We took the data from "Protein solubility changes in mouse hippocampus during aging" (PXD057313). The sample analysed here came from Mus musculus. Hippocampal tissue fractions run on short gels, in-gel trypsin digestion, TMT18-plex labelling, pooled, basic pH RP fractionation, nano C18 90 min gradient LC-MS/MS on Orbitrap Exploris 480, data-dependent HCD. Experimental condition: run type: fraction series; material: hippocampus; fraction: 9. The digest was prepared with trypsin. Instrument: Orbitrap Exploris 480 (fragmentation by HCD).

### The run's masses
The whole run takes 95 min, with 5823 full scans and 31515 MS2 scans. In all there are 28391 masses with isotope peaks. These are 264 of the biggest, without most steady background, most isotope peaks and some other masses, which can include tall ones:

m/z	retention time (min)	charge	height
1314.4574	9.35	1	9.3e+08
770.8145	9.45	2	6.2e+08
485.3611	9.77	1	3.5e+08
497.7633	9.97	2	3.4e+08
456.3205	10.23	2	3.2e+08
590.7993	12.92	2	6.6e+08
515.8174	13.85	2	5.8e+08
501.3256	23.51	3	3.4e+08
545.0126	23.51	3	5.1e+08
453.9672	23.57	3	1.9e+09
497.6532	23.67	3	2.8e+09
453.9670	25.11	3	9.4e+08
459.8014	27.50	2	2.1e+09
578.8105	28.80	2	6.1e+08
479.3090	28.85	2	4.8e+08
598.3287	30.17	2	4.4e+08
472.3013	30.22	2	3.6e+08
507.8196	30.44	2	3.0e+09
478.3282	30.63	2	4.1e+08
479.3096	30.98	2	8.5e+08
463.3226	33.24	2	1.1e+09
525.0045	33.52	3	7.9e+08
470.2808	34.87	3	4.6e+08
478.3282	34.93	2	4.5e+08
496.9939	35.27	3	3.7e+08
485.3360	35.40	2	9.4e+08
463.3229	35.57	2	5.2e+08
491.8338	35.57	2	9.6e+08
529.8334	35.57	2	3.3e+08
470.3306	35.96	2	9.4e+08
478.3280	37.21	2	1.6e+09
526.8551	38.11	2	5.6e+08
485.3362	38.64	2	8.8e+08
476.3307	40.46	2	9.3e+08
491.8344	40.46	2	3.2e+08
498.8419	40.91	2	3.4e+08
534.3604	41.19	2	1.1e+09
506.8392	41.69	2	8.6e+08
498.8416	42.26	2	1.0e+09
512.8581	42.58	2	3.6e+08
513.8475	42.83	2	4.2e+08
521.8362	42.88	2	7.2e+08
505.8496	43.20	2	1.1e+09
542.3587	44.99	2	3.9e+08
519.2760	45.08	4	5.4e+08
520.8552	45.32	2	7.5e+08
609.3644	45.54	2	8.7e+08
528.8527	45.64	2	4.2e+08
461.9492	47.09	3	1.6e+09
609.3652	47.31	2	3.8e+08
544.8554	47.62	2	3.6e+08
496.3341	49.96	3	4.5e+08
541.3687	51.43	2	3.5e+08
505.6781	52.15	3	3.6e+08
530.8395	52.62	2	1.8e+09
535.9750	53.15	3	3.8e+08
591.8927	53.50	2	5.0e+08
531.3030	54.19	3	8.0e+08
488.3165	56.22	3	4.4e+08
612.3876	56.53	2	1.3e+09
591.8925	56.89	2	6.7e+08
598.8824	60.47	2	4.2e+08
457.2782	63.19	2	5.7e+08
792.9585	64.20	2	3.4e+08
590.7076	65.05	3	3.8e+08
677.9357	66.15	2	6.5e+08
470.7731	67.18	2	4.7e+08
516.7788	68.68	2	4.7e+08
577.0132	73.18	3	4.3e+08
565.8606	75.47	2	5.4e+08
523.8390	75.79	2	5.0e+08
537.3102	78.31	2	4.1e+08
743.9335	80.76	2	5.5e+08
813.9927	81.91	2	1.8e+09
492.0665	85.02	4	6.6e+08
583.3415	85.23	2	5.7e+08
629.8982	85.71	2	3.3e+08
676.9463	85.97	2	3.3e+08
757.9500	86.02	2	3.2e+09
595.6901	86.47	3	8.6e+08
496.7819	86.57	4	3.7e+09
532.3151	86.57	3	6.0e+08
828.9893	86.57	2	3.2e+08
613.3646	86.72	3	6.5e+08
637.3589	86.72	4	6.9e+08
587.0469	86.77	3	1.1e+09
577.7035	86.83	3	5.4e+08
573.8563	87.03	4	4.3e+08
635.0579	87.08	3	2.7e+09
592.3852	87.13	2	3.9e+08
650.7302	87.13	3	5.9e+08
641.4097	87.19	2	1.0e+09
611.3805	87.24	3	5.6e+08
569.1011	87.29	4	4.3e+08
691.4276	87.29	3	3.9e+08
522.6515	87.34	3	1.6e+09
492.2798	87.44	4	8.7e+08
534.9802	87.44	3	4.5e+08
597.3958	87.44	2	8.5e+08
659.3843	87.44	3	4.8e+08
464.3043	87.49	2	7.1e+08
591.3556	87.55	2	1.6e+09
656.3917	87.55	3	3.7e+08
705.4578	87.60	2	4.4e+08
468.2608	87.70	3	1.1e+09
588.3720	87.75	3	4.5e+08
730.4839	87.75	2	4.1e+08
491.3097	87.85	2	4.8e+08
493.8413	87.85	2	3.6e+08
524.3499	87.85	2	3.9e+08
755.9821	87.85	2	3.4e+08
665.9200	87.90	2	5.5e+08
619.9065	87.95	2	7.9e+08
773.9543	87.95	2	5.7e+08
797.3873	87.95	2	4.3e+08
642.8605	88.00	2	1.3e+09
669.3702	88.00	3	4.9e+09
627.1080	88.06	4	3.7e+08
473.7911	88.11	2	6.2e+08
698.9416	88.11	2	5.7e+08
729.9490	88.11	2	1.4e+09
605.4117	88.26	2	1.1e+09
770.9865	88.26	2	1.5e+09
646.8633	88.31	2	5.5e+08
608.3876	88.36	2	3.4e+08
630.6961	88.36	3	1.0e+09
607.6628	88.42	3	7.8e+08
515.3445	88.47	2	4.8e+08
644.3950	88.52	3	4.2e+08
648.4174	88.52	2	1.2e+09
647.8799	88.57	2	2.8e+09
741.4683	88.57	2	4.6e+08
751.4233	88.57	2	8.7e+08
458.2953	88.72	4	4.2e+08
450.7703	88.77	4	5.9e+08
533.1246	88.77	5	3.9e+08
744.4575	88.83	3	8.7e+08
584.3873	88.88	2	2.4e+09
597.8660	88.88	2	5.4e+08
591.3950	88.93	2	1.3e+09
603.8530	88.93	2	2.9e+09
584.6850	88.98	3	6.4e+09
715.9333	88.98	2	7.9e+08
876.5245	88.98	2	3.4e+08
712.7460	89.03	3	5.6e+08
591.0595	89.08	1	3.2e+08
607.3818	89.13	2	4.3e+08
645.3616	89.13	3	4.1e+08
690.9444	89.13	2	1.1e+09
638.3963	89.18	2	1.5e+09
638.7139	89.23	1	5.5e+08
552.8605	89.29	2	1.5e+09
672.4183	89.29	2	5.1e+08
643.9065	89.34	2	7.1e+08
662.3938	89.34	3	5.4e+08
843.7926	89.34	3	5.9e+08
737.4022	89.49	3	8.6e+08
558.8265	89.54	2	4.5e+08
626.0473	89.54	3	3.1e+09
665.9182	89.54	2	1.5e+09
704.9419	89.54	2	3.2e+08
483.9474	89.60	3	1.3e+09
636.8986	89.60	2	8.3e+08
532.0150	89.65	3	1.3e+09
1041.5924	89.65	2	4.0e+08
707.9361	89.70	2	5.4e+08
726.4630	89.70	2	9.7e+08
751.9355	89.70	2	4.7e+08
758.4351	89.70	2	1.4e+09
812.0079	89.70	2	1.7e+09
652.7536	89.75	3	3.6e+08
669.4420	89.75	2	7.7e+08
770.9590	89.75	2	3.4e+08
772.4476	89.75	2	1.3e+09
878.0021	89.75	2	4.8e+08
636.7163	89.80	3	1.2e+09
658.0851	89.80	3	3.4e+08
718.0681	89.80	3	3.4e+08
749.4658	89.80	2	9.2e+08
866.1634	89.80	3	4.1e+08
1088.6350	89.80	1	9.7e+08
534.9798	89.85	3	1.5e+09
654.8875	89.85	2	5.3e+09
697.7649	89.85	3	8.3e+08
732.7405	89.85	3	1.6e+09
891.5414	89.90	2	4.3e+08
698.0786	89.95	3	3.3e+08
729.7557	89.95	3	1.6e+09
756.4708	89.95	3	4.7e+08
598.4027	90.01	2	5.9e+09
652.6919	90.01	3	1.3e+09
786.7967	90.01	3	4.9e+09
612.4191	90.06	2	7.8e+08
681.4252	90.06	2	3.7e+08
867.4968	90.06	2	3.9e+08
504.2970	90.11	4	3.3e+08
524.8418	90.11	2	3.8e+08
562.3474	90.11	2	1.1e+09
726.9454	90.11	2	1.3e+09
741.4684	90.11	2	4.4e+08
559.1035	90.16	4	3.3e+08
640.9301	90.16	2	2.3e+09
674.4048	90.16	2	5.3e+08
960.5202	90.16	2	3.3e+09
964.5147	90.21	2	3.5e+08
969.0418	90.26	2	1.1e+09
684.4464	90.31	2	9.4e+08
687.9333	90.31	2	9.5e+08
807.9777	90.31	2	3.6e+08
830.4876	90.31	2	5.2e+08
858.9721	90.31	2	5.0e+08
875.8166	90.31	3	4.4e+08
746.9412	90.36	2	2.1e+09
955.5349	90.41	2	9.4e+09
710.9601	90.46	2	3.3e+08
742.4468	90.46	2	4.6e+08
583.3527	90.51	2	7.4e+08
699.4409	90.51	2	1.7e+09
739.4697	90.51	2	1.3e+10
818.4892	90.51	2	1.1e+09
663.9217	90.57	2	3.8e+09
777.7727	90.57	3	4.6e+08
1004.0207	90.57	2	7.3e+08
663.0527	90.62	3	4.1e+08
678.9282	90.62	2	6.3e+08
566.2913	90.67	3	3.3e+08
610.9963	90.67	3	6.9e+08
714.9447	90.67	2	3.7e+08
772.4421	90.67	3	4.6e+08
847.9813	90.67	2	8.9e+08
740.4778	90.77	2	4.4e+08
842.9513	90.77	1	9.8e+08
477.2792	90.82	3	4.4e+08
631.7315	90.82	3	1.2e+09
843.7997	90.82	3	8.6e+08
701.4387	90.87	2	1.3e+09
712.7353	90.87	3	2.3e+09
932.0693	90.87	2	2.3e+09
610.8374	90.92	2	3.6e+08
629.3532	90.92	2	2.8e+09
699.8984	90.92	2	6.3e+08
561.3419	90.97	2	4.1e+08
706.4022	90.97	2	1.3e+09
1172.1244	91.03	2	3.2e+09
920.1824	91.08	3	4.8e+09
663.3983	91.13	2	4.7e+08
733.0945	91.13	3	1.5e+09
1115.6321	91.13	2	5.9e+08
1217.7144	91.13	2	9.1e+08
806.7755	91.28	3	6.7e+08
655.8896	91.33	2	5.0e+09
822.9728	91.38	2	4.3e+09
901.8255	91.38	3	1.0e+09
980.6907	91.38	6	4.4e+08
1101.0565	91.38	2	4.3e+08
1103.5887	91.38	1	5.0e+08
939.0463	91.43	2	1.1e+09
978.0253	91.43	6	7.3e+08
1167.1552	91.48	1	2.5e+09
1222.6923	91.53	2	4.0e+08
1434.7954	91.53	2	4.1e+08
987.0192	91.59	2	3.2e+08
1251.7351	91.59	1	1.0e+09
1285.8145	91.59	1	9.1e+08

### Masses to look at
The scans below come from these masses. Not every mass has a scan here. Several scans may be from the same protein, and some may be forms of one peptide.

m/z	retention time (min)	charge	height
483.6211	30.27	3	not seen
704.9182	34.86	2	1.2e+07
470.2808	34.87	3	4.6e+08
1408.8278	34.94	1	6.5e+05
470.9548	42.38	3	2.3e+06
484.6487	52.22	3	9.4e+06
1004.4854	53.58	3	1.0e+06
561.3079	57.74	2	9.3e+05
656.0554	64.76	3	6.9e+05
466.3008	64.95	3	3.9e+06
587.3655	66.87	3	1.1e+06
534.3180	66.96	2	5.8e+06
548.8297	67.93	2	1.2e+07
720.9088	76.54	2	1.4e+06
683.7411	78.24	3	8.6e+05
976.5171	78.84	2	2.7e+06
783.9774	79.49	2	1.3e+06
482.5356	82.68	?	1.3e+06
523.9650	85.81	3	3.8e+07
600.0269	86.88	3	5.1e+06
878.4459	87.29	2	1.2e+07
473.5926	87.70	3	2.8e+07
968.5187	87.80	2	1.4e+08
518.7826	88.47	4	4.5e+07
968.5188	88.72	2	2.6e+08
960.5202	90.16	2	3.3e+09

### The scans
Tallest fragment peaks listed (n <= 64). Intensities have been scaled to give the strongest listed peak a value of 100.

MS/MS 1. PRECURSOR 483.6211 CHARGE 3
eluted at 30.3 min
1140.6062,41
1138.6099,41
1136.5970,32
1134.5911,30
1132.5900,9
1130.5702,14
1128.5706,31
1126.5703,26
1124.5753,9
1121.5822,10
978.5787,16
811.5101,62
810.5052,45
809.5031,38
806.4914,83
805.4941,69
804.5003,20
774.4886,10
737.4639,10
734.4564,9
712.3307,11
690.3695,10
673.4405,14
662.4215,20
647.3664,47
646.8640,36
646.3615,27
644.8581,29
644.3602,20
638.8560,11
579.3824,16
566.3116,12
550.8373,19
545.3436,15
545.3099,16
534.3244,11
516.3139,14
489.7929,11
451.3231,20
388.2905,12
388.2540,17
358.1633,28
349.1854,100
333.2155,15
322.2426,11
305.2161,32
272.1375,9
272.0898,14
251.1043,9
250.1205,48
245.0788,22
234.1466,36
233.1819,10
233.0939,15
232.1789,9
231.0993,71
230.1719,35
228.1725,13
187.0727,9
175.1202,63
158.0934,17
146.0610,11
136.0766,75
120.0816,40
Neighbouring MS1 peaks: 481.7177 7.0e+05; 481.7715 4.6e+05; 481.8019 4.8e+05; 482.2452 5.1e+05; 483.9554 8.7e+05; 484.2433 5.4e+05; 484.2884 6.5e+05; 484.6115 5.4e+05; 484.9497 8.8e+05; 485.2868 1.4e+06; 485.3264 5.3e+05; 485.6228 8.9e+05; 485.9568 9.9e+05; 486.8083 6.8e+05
Proposed peptide: [+304.2071]-K[+304.2071]TFDSSR
P(correct): 85%
Runners-up: something else, probability 15%
From: Zinc finger C2HC domain-containing protein 1A (Zc2hc1a, Q8BJH1)
Peaks accounted for:
  120.0816 Imm-F
  158.0934 y1-NH3
  175.1202 y1
  305.2161 intact tag
  349.1854 y3
  550.8373 b4(2+)
  712.3307 y6

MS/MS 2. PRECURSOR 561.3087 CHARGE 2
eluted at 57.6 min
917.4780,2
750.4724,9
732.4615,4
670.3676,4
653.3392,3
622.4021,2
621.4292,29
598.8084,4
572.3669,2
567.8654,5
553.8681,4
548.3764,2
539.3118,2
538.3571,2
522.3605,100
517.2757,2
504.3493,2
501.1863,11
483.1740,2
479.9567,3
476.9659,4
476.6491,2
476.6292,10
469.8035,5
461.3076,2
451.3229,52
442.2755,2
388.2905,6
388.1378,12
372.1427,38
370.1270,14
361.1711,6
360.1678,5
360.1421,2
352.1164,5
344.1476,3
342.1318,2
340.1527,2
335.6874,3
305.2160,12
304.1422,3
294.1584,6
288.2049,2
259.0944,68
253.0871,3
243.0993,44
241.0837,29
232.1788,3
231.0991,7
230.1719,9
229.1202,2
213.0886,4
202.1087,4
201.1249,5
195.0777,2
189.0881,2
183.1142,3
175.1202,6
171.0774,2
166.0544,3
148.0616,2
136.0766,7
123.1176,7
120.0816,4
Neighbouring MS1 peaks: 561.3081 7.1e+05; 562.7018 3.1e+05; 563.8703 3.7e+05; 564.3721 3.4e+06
Proposed peptide: [+42.0106]-AEEEVAK[+304.2071]
P(correct): 95%
From: Rabankyrin-5 (Ankfy1, Q810B6)
Peaks accounted for:
  201.1249 int. EV-CO
  229.1202 int. EV
  231.0991 int. EE-CO
  241.0837 int. EE-H2O
  243.0993 b2
  259.0944 int. EE
  305.2160 intact tag
  344.1476 a3
  370.1270 int. EEE-H2O
  372.1427 b3
  388.1378 int. EEE
  451.3229 y1
  483.1740 b4-H2O
  501.1863 b4
  504.3493 y2-H2O
  522.3605 y2
  621.4292 y3
  732.4615 y4-H2O
  750.4724 y4

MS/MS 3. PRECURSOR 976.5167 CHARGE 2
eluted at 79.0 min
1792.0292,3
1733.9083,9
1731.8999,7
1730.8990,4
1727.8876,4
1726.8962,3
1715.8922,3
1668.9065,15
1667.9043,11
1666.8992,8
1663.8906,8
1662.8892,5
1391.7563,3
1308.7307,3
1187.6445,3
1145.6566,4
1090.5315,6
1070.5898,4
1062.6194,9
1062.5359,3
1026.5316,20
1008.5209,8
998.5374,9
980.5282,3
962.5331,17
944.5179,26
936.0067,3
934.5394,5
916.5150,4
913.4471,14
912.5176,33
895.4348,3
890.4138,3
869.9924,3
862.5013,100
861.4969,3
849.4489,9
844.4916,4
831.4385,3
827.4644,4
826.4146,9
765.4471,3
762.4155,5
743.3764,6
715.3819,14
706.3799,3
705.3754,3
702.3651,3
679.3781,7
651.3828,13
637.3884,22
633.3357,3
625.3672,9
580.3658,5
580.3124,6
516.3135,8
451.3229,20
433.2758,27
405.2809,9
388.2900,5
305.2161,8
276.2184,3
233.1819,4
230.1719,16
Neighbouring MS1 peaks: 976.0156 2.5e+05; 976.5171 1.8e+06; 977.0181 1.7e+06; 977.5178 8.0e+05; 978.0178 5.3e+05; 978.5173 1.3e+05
Proposed peptide: [+304.2071]-QM[+15.9949]YM[+15.9949]SLPQGEK[+304.2071]
P(correct): 99%
From: Glutamine synthetase (Glul, P15105)
Peaks accounted for:
  305.2161 intact tag
  405.2809 a1
  433.2758 b1
  451.3229 y1
  516.3135 b2-CH4SO
  580.3124 b2
  580.3658 y2
  637.3884 y3
  679.3781 b3-CH4SO
  715.3819 a3
  743.3764 b3
  765.4471 y4
  826.4146 b4-CH4SO
  844.4916 y5-H2O
  862.5013 y5
  890.4138 b4
  913.4471 b5-CH4SO
  944.5179 prec-CH4SO(2+)
  1026.5316 b6-CH4SO
  1062.5359 a6
  1062.6194 y7
  1090.5315 b6
  1145.6566 y8-CH4SO

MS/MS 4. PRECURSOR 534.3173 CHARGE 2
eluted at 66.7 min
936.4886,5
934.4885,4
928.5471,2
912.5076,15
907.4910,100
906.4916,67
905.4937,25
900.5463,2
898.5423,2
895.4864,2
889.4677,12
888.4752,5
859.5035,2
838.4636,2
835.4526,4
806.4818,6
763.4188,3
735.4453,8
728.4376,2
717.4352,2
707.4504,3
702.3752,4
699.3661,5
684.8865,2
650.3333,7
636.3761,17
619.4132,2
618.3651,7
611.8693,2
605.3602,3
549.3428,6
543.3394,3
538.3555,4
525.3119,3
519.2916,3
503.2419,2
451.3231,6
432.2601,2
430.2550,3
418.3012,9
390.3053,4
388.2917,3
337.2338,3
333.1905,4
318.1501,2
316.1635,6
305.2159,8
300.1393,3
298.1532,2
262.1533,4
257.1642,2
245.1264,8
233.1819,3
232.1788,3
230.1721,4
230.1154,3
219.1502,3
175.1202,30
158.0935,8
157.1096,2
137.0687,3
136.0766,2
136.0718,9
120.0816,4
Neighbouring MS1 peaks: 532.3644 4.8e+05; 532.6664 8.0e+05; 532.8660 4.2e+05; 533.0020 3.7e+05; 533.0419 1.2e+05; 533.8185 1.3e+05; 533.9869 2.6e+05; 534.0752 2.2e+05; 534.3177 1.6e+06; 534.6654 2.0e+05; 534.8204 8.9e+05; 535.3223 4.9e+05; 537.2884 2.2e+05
Proposed peptide: [+304.2071]-IMSVASR
P(correct): 99%
From: Kalirin (Kalrn, A2CG49)
Peaks accounted for:
  157.1096 y1-H2O
  158.0935 y1-NH3
  175.1202 y1
  245.1264 y2-NH3
  262.1533 y2
  300.1393 int. MSV-H2O
  305.2159 intact tag
  316.1635 y3-NH3
  318.1501 int. MSV
  333.1905 y3
  390.3053 a1
  418.3012 b1
  432.2601 y4
  519.2916 y5
  525.3119 prec-H2O(2+)
  549.3428 b2
  618.3651 b3-H2O
  636.3761 b3
  650.3333 y6
  707.4504 a4
  717.4352 b4-H2O
  735.4453 b4
  806.4818 b5

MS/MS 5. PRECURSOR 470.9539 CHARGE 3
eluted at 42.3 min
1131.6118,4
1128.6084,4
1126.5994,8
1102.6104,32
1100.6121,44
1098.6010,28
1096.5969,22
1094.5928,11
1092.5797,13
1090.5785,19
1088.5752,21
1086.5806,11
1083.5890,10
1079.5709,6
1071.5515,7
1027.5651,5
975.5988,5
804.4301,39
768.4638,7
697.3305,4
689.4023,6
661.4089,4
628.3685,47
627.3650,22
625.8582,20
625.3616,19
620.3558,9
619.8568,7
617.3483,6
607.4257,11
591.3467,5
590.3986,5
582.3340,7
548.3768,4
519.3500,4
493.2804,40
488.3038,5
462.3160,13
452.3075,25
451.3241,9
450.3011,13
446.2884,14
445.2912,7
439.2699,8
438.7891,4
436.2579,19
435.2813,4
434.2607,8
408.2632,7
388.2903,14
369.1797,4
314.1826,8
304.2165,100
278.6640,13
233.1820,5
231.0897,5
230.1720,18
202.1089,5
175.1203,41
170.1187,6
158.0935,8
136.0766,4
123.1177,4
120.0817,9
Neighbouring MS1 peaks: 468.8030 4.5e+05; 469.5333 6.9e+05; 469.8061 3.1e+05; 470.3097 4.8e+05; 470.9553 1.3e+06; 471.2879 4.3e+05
Proposed peptide: [+304.2071]-MGPVDK[+304.2071]R
P(correct): 95%
From: 3-phosphoinositide-dependent protein kinase 1 (Pdpk1, Q9Z2A0)
Peaks accounted for:
  158.0935 y1-NH3
  175.1203 y1
  304.2165 y2(2+)
  369.1797 int. GPVD
  408.2632 a1
  436.2579 b1
  488.3038 y6(2+)
  493.2804 b2
  590.3986 y2-NH3
  607.4257 y2
  661.4089 a4
  689.4023 b4
  804.4301 b5
  975.5988 y6

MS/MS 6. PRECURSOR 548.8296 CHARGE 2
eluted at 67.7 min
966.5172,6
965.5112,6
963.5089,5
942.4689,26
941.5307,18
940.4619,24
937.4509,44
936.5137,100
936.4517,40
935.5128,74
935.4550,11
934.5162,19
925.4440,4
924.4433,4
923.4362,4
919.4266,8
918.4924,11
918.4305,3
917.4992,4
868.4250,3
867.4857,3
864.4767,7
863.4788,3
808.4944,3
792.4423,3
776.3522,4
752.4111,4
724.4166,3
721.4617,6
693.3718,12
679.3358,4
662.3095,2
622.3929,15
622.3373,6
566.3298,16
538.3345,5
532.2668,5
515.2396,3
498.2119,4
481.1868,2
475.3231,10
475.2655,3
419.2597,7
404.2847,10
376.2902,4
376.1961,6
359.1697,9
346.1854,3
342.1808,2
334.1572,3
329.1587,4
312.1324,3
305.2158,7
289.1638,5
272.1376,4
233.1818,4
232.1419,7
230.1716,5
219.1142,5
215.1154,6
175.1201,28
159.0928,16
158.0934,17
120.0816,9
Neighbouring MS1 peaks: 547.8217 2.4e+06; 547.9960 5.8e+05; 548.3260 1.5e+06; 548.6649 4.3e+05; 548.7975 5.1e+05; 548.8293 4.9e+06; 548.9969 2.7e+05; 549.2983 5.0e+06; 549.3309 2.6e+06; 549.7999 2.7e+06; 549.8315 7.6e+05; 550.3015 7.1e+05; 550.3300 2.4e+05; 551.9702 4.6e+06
Proposed peptide: [+304.2071]-VAFVSGGR
P(correct): 99%
From: Kalirin (Kalrn, A2CG49)
Peaks accounted for:
  120.0816 Imm-F
  158.0934 y1-NH3
  175.1201 y1
  215.1154 y2-NH3
  232.1419 y2
  272.1376 y3-NH3
  289.1638 y3
  305.2158 intact tag
  359.1697 y4-NH3
  376.1961 y4
  376.2902 a1
  404.2847 b1
  475.2655 y5
  475.3231 b2
  622.3373 y6
  622.3929 b3
  693.3718 y7
  721.4617 b4
  808.4944 b5

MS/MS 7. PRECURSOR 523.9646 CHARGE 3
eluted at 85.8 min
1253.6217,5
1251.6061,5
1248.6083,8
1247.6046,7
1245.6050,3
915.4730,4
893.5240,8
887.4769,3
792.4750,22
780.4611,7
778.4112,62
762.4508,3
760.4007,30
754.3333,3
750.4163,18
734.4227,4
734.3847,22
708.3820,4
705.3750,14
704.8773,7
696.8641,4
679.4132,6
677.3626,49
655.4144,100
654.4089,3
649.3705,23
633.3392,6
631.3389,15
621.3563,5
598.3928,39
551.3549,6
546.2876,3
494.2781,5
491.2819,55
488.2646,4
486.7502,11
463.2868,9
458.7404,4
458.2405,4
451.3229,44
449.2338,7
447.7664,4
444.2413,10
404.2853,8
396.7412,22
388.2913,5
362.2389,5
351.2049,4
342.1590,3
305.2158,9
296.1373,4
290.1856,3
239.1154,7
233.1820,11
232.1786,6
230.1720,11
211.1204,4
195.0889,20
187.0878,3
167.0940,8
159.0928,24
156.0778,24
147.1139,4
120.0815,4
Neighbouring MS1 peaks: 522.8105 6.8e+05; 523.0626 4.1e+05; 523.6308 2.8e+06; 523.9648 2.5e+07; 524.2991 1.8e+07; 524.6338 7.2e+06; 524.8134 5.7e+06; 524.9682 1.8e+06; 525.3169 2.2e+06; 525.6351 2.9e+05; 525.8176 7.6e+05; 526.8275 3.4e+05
Proposed peptide: [+304.2071]-GEWTHGFK[+304.2071]
P(correct): 99%
From: Junctophilin-3 (Jph3, Q9ET77) (or a close relative)
Peaks accounted for:
  120.0815 Imm-F
  159.0928 Imm-W
  167.0940 int. HG-CO
  195.0889 int. HG
  211.1204 int. TH-CO
  239.1154 int. TH
  296.1373 int. THG
  305.2158 intact tag
  342.1590 int. HGF
  362.2389 b1
  396.7412 y4(2+)
  449.2338 b5-H2O(2+)
  451.3229 y1
  458.2405 b5(2+)
  458.7404 b5(2+) 13C
  463.2868 a2
  486.7502 b6(2+)
  491.2819 b2
  598.3928 y2
  649.3705 a3
  655.4144 y3
  677.3626 b3
  750.4163 a4
  760.4007 b4-H2O
  778.4112 b4
  792.4750 y4
  887.4769 a5
  893.5240 y5
  915.4730 b5

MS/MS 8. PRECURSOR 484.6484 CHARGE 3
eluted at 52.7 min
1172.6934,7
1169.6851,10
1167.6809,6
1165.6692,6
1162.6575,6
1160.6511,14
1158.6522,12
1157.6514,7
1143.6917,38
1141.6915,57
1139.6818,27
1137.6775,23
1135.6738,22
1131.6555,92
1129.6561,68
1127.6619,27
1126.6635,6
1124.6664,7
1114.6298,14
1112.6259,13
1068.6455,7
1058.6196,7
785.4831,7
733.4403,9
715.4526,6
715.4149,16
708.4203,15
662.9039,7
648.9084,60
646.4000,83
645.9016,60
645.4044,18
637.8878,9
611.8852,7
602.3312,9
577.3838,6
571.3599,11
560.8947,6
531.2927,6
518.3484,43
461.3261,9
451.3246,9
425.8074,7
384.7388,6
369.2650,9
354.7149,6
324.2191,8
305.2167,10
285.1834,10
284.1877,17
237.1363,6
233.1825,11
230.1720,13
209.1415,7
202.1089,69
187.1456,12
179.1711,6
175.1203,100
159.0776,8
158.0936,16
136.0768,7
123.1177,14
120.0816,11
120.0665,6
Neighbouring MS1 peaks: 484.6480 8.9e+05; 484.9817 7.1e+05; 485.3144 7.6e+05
Proposed peptide: [+304.2071]-K[+304.2071]IANIER
P(correct): 95%
From: NACHT and WD repeat domain-containing protein 2 (Nwd2, Q6P5U7)
Peaks accounted for:
  158.0936 y1-NH3
  175.1203 y1
  305.2167 intact tag
  369.2650 b1(2+)
  425.8074 b2(2+)
  461.3261 b3(2+)
  518.3484 b4(2+)
  531.2927 y4
  602.3312 y5
  715.4149 y6

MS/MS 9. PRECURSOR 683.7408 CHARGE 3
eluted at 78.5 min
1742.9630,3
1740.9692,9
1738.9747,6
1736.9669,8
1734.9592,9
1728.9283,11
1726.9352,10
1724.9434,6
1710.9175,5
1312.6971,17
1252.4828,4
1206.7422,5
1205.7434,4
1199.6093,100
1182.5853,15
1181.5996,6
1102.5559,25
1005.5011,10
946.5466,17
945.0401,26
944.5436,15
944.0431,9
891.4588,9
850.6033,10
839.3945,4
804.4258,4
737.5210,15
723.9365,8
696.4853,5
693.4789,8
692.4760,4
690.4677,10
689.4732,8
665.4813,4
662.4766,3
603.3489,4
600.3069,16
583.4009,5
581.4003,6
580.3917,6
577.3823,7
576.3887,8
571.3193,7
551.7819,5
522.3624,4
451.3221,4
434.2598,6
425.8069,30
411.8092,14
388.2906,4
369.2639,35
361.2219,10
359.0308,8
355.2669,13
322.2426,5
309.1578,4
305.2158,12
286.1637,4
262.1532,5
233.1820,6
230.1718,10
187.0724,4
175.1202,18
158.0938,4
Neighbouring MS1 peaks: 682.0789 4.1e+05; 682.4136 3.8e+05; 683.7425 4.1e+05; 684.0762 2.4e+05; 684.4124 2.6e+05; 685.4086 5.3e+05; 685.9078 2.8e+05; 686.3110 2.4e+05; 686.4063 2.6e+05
Proposed peptide: [+304.2071]-K[+304.2071]IPPNSSNLEVSR
P(correct): 99%
From: Ermin (Ermn, Q5EBJ4)
Peaks accounted for:
  158.0938 y1-NH3
  175.1202 y1
  262.1532 y2
  305.2158 intact tag
  309.1578 int. PPN
  361.2219 y3
  369.2639 b1(2+)
  425.8069 b2(2+)
  551.7819 y10(2+)
  600.3069 y11(2+)
  603.3489 y5
  723.9365 b8(2+)
  737.5210 b1
  804.4258 y7
  850.6033 b2
  891.4588 y8
  1005.5011 y9
  1102.5559 y10
  1181.5996 y11-H2O
  1182.5853 y11-NH3
  1199.6093 y11
  1312.6971 y12

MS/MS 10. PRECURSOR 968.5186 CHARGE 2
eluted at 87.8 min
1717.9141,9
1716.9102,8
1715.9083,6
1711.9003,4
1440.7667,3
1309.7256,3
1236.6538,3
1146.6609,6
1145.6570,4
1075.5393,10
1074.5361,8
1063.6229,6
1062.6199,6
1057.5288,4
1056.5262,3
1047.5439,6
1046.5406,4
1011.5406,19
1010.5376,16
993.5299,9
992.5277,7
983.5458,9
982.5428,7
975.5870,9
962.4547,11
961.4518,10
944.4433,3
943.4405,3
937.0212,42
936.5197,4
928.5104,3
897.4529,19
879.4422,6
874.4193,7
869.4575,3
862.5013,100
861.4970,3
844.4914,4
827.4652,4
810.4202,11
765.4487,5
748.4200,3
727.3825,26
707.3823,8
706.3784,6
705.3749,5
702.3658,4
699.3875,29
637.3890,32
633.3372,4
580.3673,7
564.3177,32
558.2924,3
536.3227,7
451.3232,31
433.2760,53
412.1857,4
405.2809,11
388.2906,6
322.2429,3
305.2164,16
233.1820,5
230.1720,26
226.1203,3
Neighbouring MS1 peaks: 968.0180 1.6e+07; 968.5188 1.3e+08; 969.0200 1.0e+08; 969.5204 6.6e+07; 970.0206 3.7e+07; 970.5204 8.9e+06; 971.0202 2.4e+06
Compared with scan 3, the neutral mass is about 16.00 Da lighter. Recurring here: that scan's b1, y1, y2, y3, y4, y5 and y7. Moved by the same mass: that scan's b2 to 564.3177, b3 to 727.3825, b4 to 874.4193, b6 to 1074.5361.
Proposed peptide: [+304.2071]-QMYM[+15.9949]SLPQGEK[+304.2071]
P(correct): 99%
From: Glutamine synthetase (Glul, P15105)
Peaks accounted for:
  226.1203 int. PQ
  305.2164 intact tag
  405.2809 a1
  412.1857 int. PQGE
  433.2760 b1
  451.3232 y1
  536.3227 a2
  564.3177 b2
  580.3673 y2
  637.3890 y3
  699.3875 a3
  727.3825 b3
  748.4200 y4-NH3
  765.4487 y4
  810.4202 b4-CH4SO
  844.4914 y5-H2O
  862.5013 y5
  874.4193 b4
  897.4529 b5-CH4SO
  936.5197 prec-CH4SO(2+)
  943.4405 b5-H2O
  944.4433 b5-H2O 13C
  961.4518 b5
  962.4547 b5 13C
  975.5870 y6
  1010.5376 b6-CH4SO
  1011.5406 b6-CH4SO 13C
  1046.5406 a6
  1047.5439 a6 13C
  1056.5262 b6-H2O
  1062.6199 y7
  1063.6229 y7 13C
  1074.5361 b6
  1075.5393 b6 13C
  1145.6570 y8-CH4SO
  1146.6609 y8-CH4SO 13C

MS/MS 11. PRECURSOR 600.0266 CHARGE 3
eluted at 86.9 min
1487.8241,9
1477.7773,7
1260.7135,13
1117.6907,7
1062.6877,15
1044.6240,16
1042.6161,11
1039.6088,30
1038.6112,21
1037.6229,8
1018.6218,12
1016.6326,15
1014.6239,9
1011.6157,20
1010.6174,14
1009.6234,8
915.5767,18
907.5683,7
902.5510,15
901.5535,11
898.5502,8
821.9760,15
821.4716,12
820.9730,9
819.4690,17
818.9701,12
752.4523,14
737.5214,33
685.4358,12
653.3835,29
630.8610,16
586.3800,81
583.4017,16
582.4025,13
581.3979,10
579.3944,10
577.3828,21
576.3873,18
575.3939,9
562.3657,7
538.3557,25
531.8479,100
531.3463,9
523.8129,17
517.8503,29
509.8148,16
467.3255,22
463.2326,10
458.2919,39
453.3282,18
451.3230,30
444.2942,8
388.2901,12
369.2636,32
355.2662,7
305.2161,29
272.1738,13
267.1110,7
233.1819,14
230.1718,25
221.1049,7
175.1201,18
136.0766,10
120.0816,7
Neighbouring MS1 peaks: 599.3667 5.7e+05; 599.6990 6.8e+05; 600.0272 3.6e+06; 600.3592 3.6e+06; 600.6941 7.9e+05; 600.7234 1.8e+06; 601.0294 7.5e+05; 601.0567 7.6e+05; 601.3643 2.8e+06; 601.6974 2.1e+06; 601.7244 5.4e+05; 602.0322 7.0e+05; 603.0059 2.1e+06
Proposed peptide: [+304.2071]-RGLAVNMVDSK[+304.2071]
P(correct): 99%
From: ATP-dependent RNA helicase DDX19A (Ddx19a, Q61655)
Peaks accounted for:
  305.2161 intact tag
  451.3230 y1
  458.2919 b6(2+)
  523.8129 b7(2+)
  538.3557 y2
  630.8610 b9(2+)
  653.3835 y3
  685.4358 b4-NH3
  752.4523 y4
  898.5502 b6-NH3
  915.5767 b6
  1260.7135 b9

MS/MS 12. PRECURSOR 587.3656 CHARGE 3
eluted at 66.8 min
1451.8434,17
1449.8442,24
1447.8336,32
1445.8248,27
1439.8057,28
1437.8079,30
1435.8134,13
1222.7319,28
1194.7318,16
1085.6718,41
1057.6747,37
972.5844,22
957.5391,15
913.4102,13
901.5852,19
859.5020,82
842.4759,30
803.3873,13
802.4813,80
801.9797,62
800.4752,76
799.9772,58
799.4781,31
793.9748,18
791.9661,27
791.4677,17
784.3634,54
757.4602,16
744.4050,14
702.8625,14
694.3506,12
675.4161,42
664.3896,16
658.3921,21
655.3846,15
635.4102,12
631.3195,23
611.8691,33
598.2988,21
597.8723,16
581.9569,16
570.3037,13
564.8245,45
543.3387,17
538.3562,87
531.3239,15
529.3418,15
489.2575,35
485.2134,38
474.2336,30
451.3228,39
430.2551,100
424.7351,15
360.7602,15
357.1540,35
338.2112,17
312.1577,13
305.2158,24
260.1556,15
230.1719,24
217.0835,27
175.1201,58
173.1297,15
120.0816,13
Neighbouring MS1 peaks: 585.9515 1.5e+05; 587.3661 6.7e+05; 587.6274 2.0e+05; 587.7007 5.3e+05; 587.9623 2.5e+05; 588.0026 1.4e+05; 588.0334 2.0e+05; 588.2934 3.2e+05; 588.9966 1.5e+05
Proposed peptide: [+304.2071]-SRPVDILHSK[+304.2071]
P(correct): 99%
From: Ermin (Ermn, Q5EBJ4)
Peaks accounted for:
  305.2158 intact tag
  312.1577 int. PVD
  338.2112 y3(2+)
  430.2551 b5(2+)
  451.3228 y1
  531.3239 b2-NH3
  538.3562 y2
  543.3387 b7(2+)
  597.8723 y8-H2O(2+)
  611.8691 b8(2+)
  655.3846 b9(2+)
  658.3921 y3-NH3
  675.4161 y3
  842.4759 b5-NH3
  859.5020 b5
  901.5852 y5
  972.5844 b6
  1057.6747 a7
  1085.6718 b7
  1194.7318 y8-H2O
  1222.7319 b8

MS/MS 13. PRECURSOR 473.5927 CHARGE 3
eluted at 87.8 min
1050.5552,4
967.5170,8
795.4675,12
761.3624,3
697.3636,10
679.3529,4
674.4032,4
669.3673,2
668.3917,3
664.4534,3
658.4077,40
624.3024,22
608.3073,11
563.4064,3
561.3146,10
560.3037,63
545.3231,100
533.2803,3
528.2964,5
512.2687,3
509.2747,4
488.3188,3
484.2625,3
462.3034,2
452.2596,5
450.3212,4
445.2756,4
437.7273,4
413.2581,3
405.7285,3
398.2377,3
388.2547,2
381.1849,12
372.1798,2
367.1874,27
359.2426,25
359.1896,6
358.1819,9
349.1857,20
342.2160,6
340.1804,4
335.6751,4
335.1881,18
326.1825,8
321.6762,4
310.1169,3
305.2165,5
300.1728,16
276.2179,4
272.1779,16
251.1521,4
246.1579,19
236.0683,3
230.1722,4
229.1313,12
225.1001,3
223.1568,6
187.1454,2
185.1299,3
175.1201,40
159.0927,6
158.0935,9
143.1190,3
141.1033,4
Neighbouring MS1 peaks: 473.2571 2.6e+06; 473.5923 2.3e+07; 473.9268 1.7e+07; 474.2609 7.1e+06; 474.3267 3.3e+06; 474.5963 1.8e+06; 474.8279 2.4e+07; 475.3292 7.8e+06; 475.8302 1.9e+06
Proposed peptide: [+304.2071]-M[+15.9949]GDHLWIAR
P(correct): 99%
From: Glutamine synthetase (Glul, P15105)
Peaks accounted for:
  158.0935 y1-NH3
  159.0927 Imm-W
  175.1201 y1
  185.1299 int. IA
  223.1568 int. HL-CO
  229.1313 y2-NH3
  246.1579 y2
  251.1521 int. HL
  272.1779 int. LW-CO
  300.1728 int. LW
  305.2165 intact tag
  310.1169 int. GDH
  342.2160 y3-NH3
  359.2426 y3
  372.1798 b4-H2O(2+)
  381.1849 b4(2+)
  398.2377 y6(2+)
  413.2581 int. LWI
  437.7273 b5(2+)
  445.2756 b2-CH4SO
  452.2596 prec-CH4SO(3+)
  484.2625 y8(2+)
  509.2747 b2
  528.2964 y4-NH3
  545.3231 y4
  560.3037 b3-CH4SO
  624.3024 b3
  658.4077 y5
  697.3636 b4-CH4SO
  761.3624 b4
  795.4675 y6
  967.5170 y8

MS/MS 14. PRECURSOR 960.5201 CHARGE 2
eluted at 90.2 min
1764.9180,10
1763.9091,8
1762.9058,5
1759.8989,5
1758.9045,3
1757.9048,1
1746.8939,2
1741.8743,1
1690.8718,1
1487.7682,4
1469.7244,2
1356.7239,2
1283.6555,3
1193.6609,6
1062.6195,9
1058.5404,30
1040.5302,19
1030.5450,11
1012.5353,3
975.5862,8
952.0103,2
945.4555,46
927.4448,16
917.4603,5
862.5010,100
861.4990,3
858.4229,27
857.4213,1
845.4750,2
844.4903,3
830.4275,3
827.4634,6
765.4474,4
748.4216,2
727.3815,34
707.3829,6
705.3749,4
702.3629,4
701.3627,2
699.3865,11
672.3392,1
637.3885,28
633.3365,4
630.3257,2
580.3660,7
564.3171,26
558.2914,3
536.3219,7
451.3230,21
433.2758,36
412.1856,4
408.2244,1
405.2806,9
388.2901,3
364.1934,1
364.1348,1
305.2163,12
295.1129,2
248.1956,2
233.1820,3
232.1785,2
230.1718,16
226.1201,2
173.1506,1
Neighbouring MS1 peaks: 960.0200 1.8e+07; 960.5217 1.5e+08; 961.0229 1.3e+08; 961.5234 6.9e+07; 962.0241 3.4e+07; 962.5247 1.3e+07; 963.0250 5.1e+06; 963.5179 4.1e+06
Compared with scan 10, this peptide measures about 16.00 Da lighter. Recurring here: that scan's b3, y1, y2, y3, y4, y5, y6 and y7. Moved by the same mass: that scan's b4 to 858.4229, b5 to 945.4555, b6 to 1058.5404.
Proposed peptide: [+304.2071]-QMYMSLPQGEK[+304.2071]
P(correct): 99%
From: Glutamine synthetase (Glul, P15105)
Peaks accounted for:
  226.1201 int. PQ
  295.1129 int. MY
  305.2163 intact tag
  405.2806 a1
  412.1856 int. PQGE
  433.2758 b1
  451.3230 y1
  536.3219 a2
  564.3171 b2
  580.3660 y2
  637.3885 y3
  699.3865 a3
  727.3815 b3
  748.4216 y4-NH3
  765.4474 y4
  830.4275 a4
  844.4903 y5-H2O
  845.4750 y5-NH3
  858.4229 b4
  862.5010 y5
  917.4603 a5
  927.4448 b5-H2O
  945.4555 b5
  952.0103 prec-NH3(2+)
  975.5862 y6
  1030.5450 a6
  1040.5302 b6-H2O
  1058.5404 b6
  1062.6195 y7
  1193.6609 y8
  1283.6555 b8
  1356.7239 y9
  1469.7244 b10
  1487.7682 y10

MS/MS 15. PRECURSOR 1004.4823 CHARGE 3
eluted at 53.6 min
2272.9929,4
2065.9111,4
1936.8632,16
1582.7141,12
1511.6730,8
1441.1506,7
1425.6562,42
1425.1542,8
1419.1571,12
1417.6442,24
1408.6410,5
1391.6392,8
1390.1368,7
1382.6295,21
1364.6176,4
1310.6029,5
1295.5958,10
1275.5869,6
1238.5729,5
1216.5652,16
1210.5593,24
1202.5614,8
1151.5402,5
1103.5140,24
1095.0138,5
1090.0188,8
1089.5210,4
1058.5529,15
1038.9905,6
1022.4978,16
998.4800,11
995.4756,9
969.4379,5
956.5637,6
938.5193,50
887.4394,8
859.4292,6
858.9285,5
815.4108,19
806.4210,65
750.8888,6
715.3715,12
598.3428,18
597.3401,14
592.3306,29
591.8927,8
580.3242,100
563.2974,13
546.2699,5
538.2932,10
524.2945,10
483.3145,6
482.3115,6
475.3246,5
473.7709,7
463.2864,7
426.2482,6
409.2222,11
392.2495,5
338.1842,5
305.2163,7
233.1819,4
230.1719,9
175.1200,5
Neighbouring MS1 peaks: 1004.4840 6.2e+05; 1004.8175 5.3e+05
Proposed peptide: [+304.2071]-SAEPTREPGAEAESGSESEPEPGPGPR
P(correct): 99%
From: Protein unc-119 homolog A (Unc119, Q9Z2R6)
Peaks accounted for:
  175.1200 y1
  305.2163 intact tag
  392.2495 b1
  409.2222 y4-NH3
  426.2482 y4
  463.2864 b2
  473.7709 b6(2+)
  538.2932 b7(2+)
  563.2974 y6-NH3
  580.3242 y6
  592.3306 b3
  715.3715 b11(2+)
  750.8888 b12(2+)
  806.4210 y8
  815.4108 b13(2+)
  858.9285 b14(2+)
  859.4292 b14(2+) 13C
  887.4394 b15(2+)
  995.4756 b17(2+)
  998.4800 prec-H2O(3+)
  1022.4978 y10
  1038.9905 b18(2+)
  1058.5529 b7-NH3
  1103.5140 b19(2+)
  1151.5402 y11
  1210.5593 y24(2+)
  1216.5652 b21(2+)
  1238.5729 y12
  1295.5958 y13
  1310.6029 y26(2+)
  1364.6176 y14-H2O
  1382.6295 y14
  1419.1571 b26(2+)
  1511.6730 y15
  1582.7141 y16
  1936.8632 y20
  2065.9111 y21

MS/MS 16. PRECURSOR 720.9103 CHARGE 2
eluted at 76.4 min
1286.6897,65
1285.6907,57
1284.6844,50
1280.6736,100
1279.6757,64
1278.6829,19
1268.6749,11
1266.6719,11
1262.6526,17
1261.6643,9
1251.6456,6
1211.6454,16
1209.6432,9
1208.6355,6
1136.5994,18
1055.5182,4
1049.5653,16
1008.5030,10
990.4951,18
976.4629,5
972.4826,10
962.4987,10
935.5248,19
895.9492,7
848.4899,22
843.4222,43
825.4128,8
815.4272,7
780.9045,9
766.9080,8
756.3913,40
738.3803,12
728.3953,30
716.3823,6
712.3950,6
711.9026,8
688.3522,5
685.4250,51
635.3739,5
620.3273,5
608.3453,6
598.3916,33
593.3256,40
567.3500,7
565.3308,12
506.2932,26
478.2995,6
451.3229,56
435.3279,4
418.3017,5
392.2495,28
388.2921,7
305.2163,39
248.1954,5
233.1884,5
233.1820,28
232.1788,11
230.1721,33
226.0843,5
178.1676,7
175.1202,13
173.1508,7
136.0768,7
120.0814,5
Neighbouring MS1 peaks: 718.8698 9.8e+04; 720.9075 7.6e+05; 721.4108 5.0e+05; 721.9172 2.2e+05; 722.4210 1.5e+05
Proposed peptide: [+304.2071]-SNSYSFK[+304.2071]
P(correct): 99%
From: NACHT and WD repeat domain-containing protein 2 (Nwd2, Q6P5U7)
Peaks accounted for:
  120.0814 Imm-F
  136.0768 Imm-Y
  305.2163 intact tag
  392.2495 b1
  451.3229 y1
  478.2995 a2
  506.2932 b2
  565.3308 a3
  593.3256 b3
  598.3916 y2
  685.4250 y3
  711.9026 prec-H2O(2+)
  712.3950 prec-NH3(2+)
  728.3953 a4
  738.3803 b4-H2O
  756.3913 b4
  815.4272 a5
  825.4128 b5-H2O
  843.4222 b5
  848.4899 y4
  935.5248 y5
  962.4987 a6
  972.4826 b6-H2O
  990.4951 b6
  1049.5653 y6

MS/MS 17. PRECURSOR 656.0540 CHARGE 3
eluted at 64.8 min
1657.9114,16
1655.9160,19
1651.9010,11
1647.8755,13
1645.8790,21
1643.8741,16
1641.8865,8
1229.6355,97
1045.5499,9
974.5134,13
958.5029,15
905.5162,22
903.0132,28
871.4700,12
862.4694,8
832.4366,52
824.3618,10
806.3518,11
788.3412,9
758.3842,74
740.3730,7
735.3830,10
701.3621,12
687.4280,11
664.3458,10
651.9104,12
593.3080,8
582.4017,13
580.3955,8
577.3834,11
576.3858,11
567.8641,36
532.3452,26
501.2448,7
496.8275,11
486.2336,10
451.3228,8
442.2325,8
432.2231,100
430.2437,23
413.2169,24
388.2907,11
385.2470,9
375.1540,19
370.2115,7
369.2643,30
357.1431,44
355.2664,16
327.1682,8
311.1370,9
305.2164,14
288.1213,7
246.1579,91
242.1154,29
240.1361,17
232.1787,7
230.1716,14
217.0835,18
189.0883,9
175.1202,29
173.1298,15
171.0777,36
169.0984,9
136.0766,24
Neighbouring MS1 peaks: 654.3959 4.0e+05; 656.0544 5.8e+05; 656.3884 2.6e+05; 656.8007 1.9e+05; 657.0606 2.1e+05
Proposed peptide: [+304.2071]-K[+304.2071]PSAAAPAAYPTGR
P(correct): 99%
From: Dual specificity tyrosine-phosphorylation-regulated kinase 2 (Dyrk2, Q5U4C9)
Peaks accounted for:
  136.0766 Imm-Y
  175.1202 y1
  240.1361 int. AAP
  305.2164 intact tag
  327.1682 int. PSAA
  369.2643 b1(2+)
  413.2169 y4-NH3
  430.2437 y4
  496.8275 b4(2+)
  532.3452 b5(2+)
  567.8641 b6(2+)
  593.3080 y5
  651.9104 b8(2+)
  664.3458 y6
  687.4280 b9(2+)
  735.3830 y7
  832.4366 y8
  974.5134 y10
  1045.5499 y11
  1229.6355 y13

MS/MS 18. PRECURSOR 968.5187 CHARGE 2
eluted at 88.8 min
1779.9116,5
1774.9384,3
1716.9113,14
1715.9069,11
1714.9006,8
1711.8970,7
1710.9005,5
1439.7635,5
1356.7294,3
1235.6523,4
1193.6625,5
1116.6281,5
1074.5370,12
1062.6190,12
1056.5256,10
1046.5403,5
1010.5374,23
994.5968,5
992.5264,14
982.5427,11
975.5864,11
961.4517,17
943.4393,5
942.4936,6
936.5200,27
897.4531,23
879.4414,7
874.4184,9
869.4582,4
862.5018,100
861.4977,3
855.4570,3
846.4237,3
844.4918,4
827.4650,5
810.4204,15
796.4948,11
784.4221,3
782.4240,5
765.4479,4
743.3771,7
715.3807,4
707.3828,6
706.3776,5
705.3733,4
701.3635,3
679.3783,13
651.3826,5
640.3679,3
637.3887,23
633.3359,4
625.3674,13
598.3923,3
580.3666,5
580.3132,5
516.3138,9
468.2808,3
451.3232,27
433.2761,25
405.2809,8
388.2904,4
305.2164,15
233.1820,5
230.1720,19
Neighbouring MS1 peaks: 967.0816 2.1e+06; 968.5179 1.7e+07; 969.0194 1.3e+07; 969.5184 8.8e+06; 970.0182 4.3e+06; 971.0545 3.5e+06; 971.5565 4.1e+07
Same precursor as scan 10. A modification may sit on another residue here, which would move the fragments between the two sites. Recurring here: scan 10's b6, y1, y2, y3, y4, y5, y6 and y7.
Proposed peptide: [+304.2071]-QM[+15.9949]YMSLPQGEK[+304.2071]
P(correct): 99%
From: Glutamine synthetase (Glul, P15105)
Peaks accounted for:
  305.2164 intact tag
  405.2809 a1
  433.2761 b1
  451.3232 y1
  516.3138 b2-CH4SO
  580.3132 b2
  580.3666 y2
  637.3887 y3
  679.3783 b3-CH4SO
  715.3807 a3
  743.3771 b3
  765.4479 y4
  810.4204 b4-CH4SO
  844.4918 y5-H2O
  846.4237 a4
  862.5018 y5
  874.4184 b4
  897.4531 b5-CH4SO
  936.5200 prec-CH4SO(2+)
  943.4393 b5-H2O
  961.4517 b5
  975.5864 y6
  1010.5374 b6-CH4SO
  1046.5403 a6
  1056.5256 b6-H2O
  1062.6190 y7
  1074.5370 b6
  1193.6625 y8
  1235.6523 b8-CH4SO
  1356.7294 y9
  1439.7635 y10-CH4SO

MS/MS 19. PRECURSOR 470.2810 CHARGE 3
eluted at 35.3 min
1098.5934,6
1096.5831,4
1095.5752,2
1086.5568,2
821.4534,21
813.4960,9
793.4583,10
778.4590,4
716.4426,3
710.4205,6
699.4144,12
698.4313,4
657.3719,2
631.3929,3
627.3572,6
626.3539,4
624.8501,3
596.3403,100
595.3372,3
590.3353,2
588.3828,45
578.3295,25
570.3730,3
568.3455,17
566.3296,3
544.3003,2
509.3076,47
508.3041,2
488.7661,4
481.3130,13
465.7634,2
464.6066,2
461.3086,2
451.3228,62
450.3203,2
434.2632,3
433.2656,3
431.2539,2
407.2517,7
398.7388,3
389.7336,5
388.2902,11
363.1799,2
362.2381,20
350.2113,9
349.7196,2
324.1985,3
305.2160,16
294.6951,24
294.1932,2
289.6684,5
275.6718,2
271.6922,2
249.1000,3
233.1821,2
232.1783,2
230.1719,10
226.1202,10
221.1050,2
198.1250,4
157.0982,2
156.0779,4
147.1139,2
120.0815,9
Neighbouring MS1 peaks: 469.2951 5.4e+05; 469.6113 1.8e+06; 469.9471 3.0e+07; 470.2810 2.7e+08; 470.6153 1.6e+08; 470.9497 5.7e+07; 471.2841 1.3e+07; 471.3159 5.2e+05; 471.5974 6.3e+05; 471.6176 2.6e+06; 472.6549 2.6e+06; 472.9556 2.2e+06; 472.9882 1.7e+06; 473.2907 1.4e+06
Proposed peptide: [+304.2071]-GFSPQHK[+304.2071]
P(correct): 99%
From: Protein phosphatase 3 catalytic subunit alpha (Ppp3ca, P63328)
Peaks accounted for:
  120.0815 Imm-F
  198.1250 int. PQ-CO
  226.1202 int. PQ
  294.6951 y2(2+)
  305.2160 intact tag
  350.2113 y3-NH3(2+)
  362.2381 b1
  363.1799 int. PQH
  398.7388 y4-NH3(2+)
  407.2517 y4(2+)
  451.3228 y1
  464.6066 prec-NH3(3+)
  481.3130 a2
  509.3076 b2
  568.3455 a3
  570.3730 y2-H2O
  578.3295 b3-H2O
  588.3828 y2
  596.3403 b3
  698.4313 y3-H2O
  699.4144 y3-NH3
  716.4426 y3
  793.4583 a5
  813.4960 y4
  821.4534 b5

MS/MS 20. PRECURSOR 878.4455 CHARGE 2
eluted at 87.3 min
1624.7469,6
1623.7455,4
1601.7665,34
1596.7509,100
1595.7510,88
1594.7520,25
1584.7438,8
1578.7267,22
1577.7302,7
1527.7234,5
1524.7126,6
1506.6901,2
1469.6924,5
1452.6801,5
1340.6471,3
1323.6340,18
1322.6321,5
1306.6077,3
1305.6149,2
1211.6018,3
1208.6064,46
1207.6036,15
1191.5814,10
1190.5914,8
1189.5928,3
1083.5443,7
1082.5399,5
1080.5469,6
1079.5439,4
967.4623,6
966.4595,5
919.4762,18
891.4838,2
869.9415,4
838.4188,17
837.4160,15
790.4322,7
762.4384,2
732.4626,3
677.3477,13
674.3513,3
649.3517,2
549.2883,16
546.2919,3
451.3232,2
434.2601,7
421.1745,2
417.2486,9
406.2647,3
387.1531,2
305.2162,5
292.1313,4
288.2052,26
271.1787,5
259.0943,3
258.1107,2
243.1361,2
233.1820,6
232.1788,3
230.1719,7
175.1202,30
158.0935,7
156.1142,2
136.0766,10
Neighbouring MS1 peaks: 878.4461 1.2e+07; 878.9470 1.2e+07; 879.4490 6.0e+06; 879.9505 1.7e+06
Proposed peptide: [+304.2071]-EDQLEYQEELR
P(correct): 99%
From: Dedicator of cytokinesis protein 10 (Dock10, Q8BZN6)
Peaks accounted for:
  136.0766 Imm-Y
  158.0935 y1-NH3
  175.1202 y1
  271.1787 y2-NH3
  288.2052 y2
  305.2162 intact tag
  387.1531 int. QEE
  406.2647 a1
  417.2486 y3
  421.1745 int. EYQ
  434.2601 b1
  546.2919 y4
  549.2883 b2
  649.3517 a3
  674.3513 y5
  677.3477 b3
  762.4384 a4
  790.4322 b4
  837.4160 y6
  891.4838 a5
  919.4762 b5
  966.4595 y7
  967.4623 y7 13C
  1079.5439 y8
  1082.5399 b6
  1189.5928 y9-H2O
  1207.6036 y9
  1305.6149 y10-NH3
  1306.6077 y10-NH3 13C
  1322.6321 y10

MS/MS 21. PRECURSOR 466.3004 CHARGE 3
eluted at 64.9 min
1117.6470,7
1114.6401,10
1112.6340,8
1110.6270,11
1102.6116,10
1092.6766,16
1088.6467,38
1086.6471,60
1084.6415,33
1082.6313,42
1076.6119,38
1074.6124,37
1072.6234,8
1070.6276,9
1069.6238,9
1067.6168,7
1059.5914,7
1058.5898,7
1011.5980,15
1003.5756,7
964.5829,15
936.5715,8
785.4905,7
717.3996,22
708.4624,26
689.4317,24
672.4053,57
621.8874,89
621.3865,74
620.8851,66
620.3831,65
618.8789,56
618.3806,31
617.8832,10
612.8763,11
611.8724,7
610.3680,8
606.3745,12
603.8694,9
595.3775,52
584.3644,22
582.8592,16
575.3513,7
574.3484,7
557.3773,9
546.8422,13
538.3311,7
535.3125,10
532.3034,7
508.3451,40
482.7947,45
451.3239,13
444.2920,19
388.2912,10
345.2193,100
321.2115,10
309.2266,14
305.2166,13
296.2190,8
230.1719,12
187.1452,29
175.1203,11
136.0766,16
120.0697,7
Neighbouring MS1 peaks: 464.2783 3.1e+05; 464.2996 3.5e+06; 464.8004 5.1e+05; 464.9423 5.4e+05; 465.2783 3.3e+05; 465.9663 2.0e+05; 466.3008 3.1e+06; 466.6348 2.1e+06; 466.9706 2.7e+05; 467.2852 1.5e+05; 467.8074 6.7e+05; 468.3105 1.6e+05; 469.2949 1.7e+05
Proposed peptide: [+304.2071]-RLDISGK[+304.2071]
P(correct): 98%
From: tRNA-dihydrouridine(47) synthase [NAD(P)(+)]-like (Dus3l, Q91XI1)
Peaks accounted for:
  305.2166 intact tag
  345.2193 b3(2+)
  451.3239 y1
  508.3451 y2
  557.3773 b2-NH3
  595.3775 y3
  672.4053 b3-NH3
  689.4317 b3
  708.4624 y4
  785.4905 b4-NH3
  936.5715 y6

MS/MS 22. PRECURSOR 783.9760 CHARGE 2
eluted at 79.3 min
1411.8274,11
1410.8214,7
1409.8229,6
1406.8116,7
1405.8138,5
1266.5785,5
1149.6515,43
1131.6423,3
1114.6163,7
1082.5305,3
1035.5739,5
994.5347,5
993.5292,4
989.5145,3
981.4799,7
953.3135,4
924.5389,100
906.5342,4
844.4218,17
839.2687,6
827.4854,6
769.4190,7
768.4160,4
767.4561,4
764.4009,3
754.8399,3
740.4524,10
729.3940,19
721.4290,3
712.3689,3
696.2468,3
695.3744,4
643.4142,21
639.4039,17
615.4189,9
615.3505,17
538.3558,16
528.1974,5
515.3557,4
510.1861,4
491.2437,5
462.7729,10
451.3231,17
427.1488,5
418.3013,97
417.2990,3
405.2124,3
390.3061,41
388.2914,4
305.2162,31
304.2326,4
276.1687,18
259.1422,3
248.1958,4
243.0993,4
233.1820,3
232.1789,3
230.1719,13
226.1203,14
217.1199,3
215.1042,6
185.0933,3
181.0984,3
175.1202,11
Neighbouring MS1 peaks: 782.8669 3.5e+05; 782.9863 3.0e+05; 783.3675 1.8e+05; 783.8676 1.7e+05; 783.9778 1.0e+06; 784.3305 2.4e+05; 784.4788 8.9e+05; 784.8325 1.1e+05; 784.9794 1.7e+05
Proposed peptide: [+304.2071]-LPQPSTTSK[+304.2071]
P(correct): 99%
From: Zinc finger C2HC domain-containing protein 1A (Zc2hc1a, Q8BJH1)
Peaks accounted for:
  185.0933 int. PS
  226.1203 int. PQ
  305.2162 intact tag
  390.3061 a1
  418.3013 b1
  451.3231 y1
  462.7729 y6(2+)
  515.3557 b2
  538.3558 y2
  615.4189 a3
  639.4039 y3
  643.4142 b3
  740.4524 y4
  906.5342 y6-H2O
  924.5389 y6
  1035.5739 y7-NH3
  1131.6423 y8-H2O
  1149.6515 y8

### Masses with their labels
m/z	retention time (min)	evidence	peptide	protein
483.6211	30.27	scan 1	[+304.2071]-K[+304.2071]TFDSSR	Zc2hc1a
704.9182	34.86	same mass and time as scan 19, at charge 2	[+304.2071]-GFSPQHK[+304.2071]	Ppp3ca
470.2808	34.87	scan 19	[+304.2071]-GFSPQHK[+304.2071]	Ppp3ca
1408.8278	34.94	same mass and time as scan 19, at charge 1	[+304.2071]-GFSPQHK[+304.2071]	Ppp3ca
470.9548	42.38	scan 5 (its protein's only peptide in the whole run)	[+304.2071]-MGPVDK[+304.2071]R	Pdpk1 (rests on one peptide)
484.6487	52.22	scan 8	[+304.2071]-K[+304.2071]IANIER	Nwd2
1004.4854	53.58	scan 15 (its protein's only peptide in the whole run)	[+304.2071]-SAEPTREPGAEAESGSESEPEPGPGPR	Unc119 (rests on one peptide)
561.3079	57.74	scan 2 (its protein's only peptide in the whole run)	[+42.0106]-AEEEVAK[+304.2071]	Ankfy1 (rests on one peptide)
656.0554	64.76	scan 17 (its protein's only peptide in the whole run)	[+304.2071]-K[+304.2071]PSAAAPAAYPTGR	Dyrk2 (rests on one peptide)
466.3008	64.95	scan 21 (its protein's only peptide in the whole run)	[+304.2071]-RLDISGK[+304.2071]	Dus3l (rests on one peptide)
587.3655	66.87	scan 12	[+304.2071]-SRPVDILHSK[+304.2071]	Ermn
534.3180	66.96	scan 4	[+304.2071]-IMSVASR	Kalrn
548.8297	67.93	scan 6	[+304.2071]-VAFVSGGR	Kalrn
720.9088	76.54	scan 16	[+304.2071]-SNSYSFK[+304.2071]	Nwd2
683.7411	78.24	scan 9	[+304.2071]-K[+304.2071]IPPNSSNLEVSR	Ermn
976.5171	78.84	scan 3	[+304.2071]-QM[+15.9949]YM[+15.9949]SLPQGEK[+304.2071]	Glul
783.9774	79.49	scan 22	[+304.2071]-LPQPSTTSK[+304.2071]	Zc2hc1a
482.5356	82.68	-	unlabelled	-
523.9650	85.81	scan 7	[+304.2071]-GEWTHGFK[+304.2071]	Jph3 (or a close relative)
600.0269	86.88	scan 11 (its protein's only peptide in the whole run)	[+304.2071]-RGLAVNMVDSK[+304.2071]	Ddx19a (rests on one peptide)
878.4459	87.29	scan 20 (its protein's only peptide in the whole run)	[+304.2071]-EDQLEYQEELR	Dock10 (rests on one peptide)
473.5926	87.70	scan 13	[+304.2071]-M[+15.9949]GDHLWIAR	Glul
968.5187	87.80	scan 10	[+304.2071]-QMYM[+15.9949]SLPQGEK[+304.2071]	Glul
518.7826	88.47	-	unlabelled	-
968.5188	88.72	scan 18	[+304.2071]-QM[+15.9949]YMSLPQGEK[+304.2071]	Glul
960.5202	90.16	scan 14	[+304.2071]-QMYMSLPQGEK[+304.2071]	Glul

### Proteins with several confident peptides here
- Scans 1 and 22: 2 peptides of Zinc finger C2HC domain-containing protein 1A (Zc2hc1a, Q8BJH1). These scans cover residues 47-53 and 189-197 of its 324 residues.
- Scans 3, 10, 13, 14 and 18: 2 peptides of Glutamine synthetase (Glul, P15105). These scans cover residues 15-25 and 214-222 of its 373 residues.
- Scans 4 and 6: 2 peptides of Kalirin (Kalrn, A2CG49). These scans cover residues 25-32 and 353-359 of its 2964 residues.
- Scans 8 and 16: 2 peptides of NACHT and WD repeat domain-containing protein 2 (Nwd2, Q6P5U7). These scans cover residues 262-268 and 1677-1683 of its 1742 residues.
- Scans 9 and 12: 2 peptides of Ermin (Ermn, Q5EBJ4). These scans cover residues 117-129 and 158-167 of its 281 residues.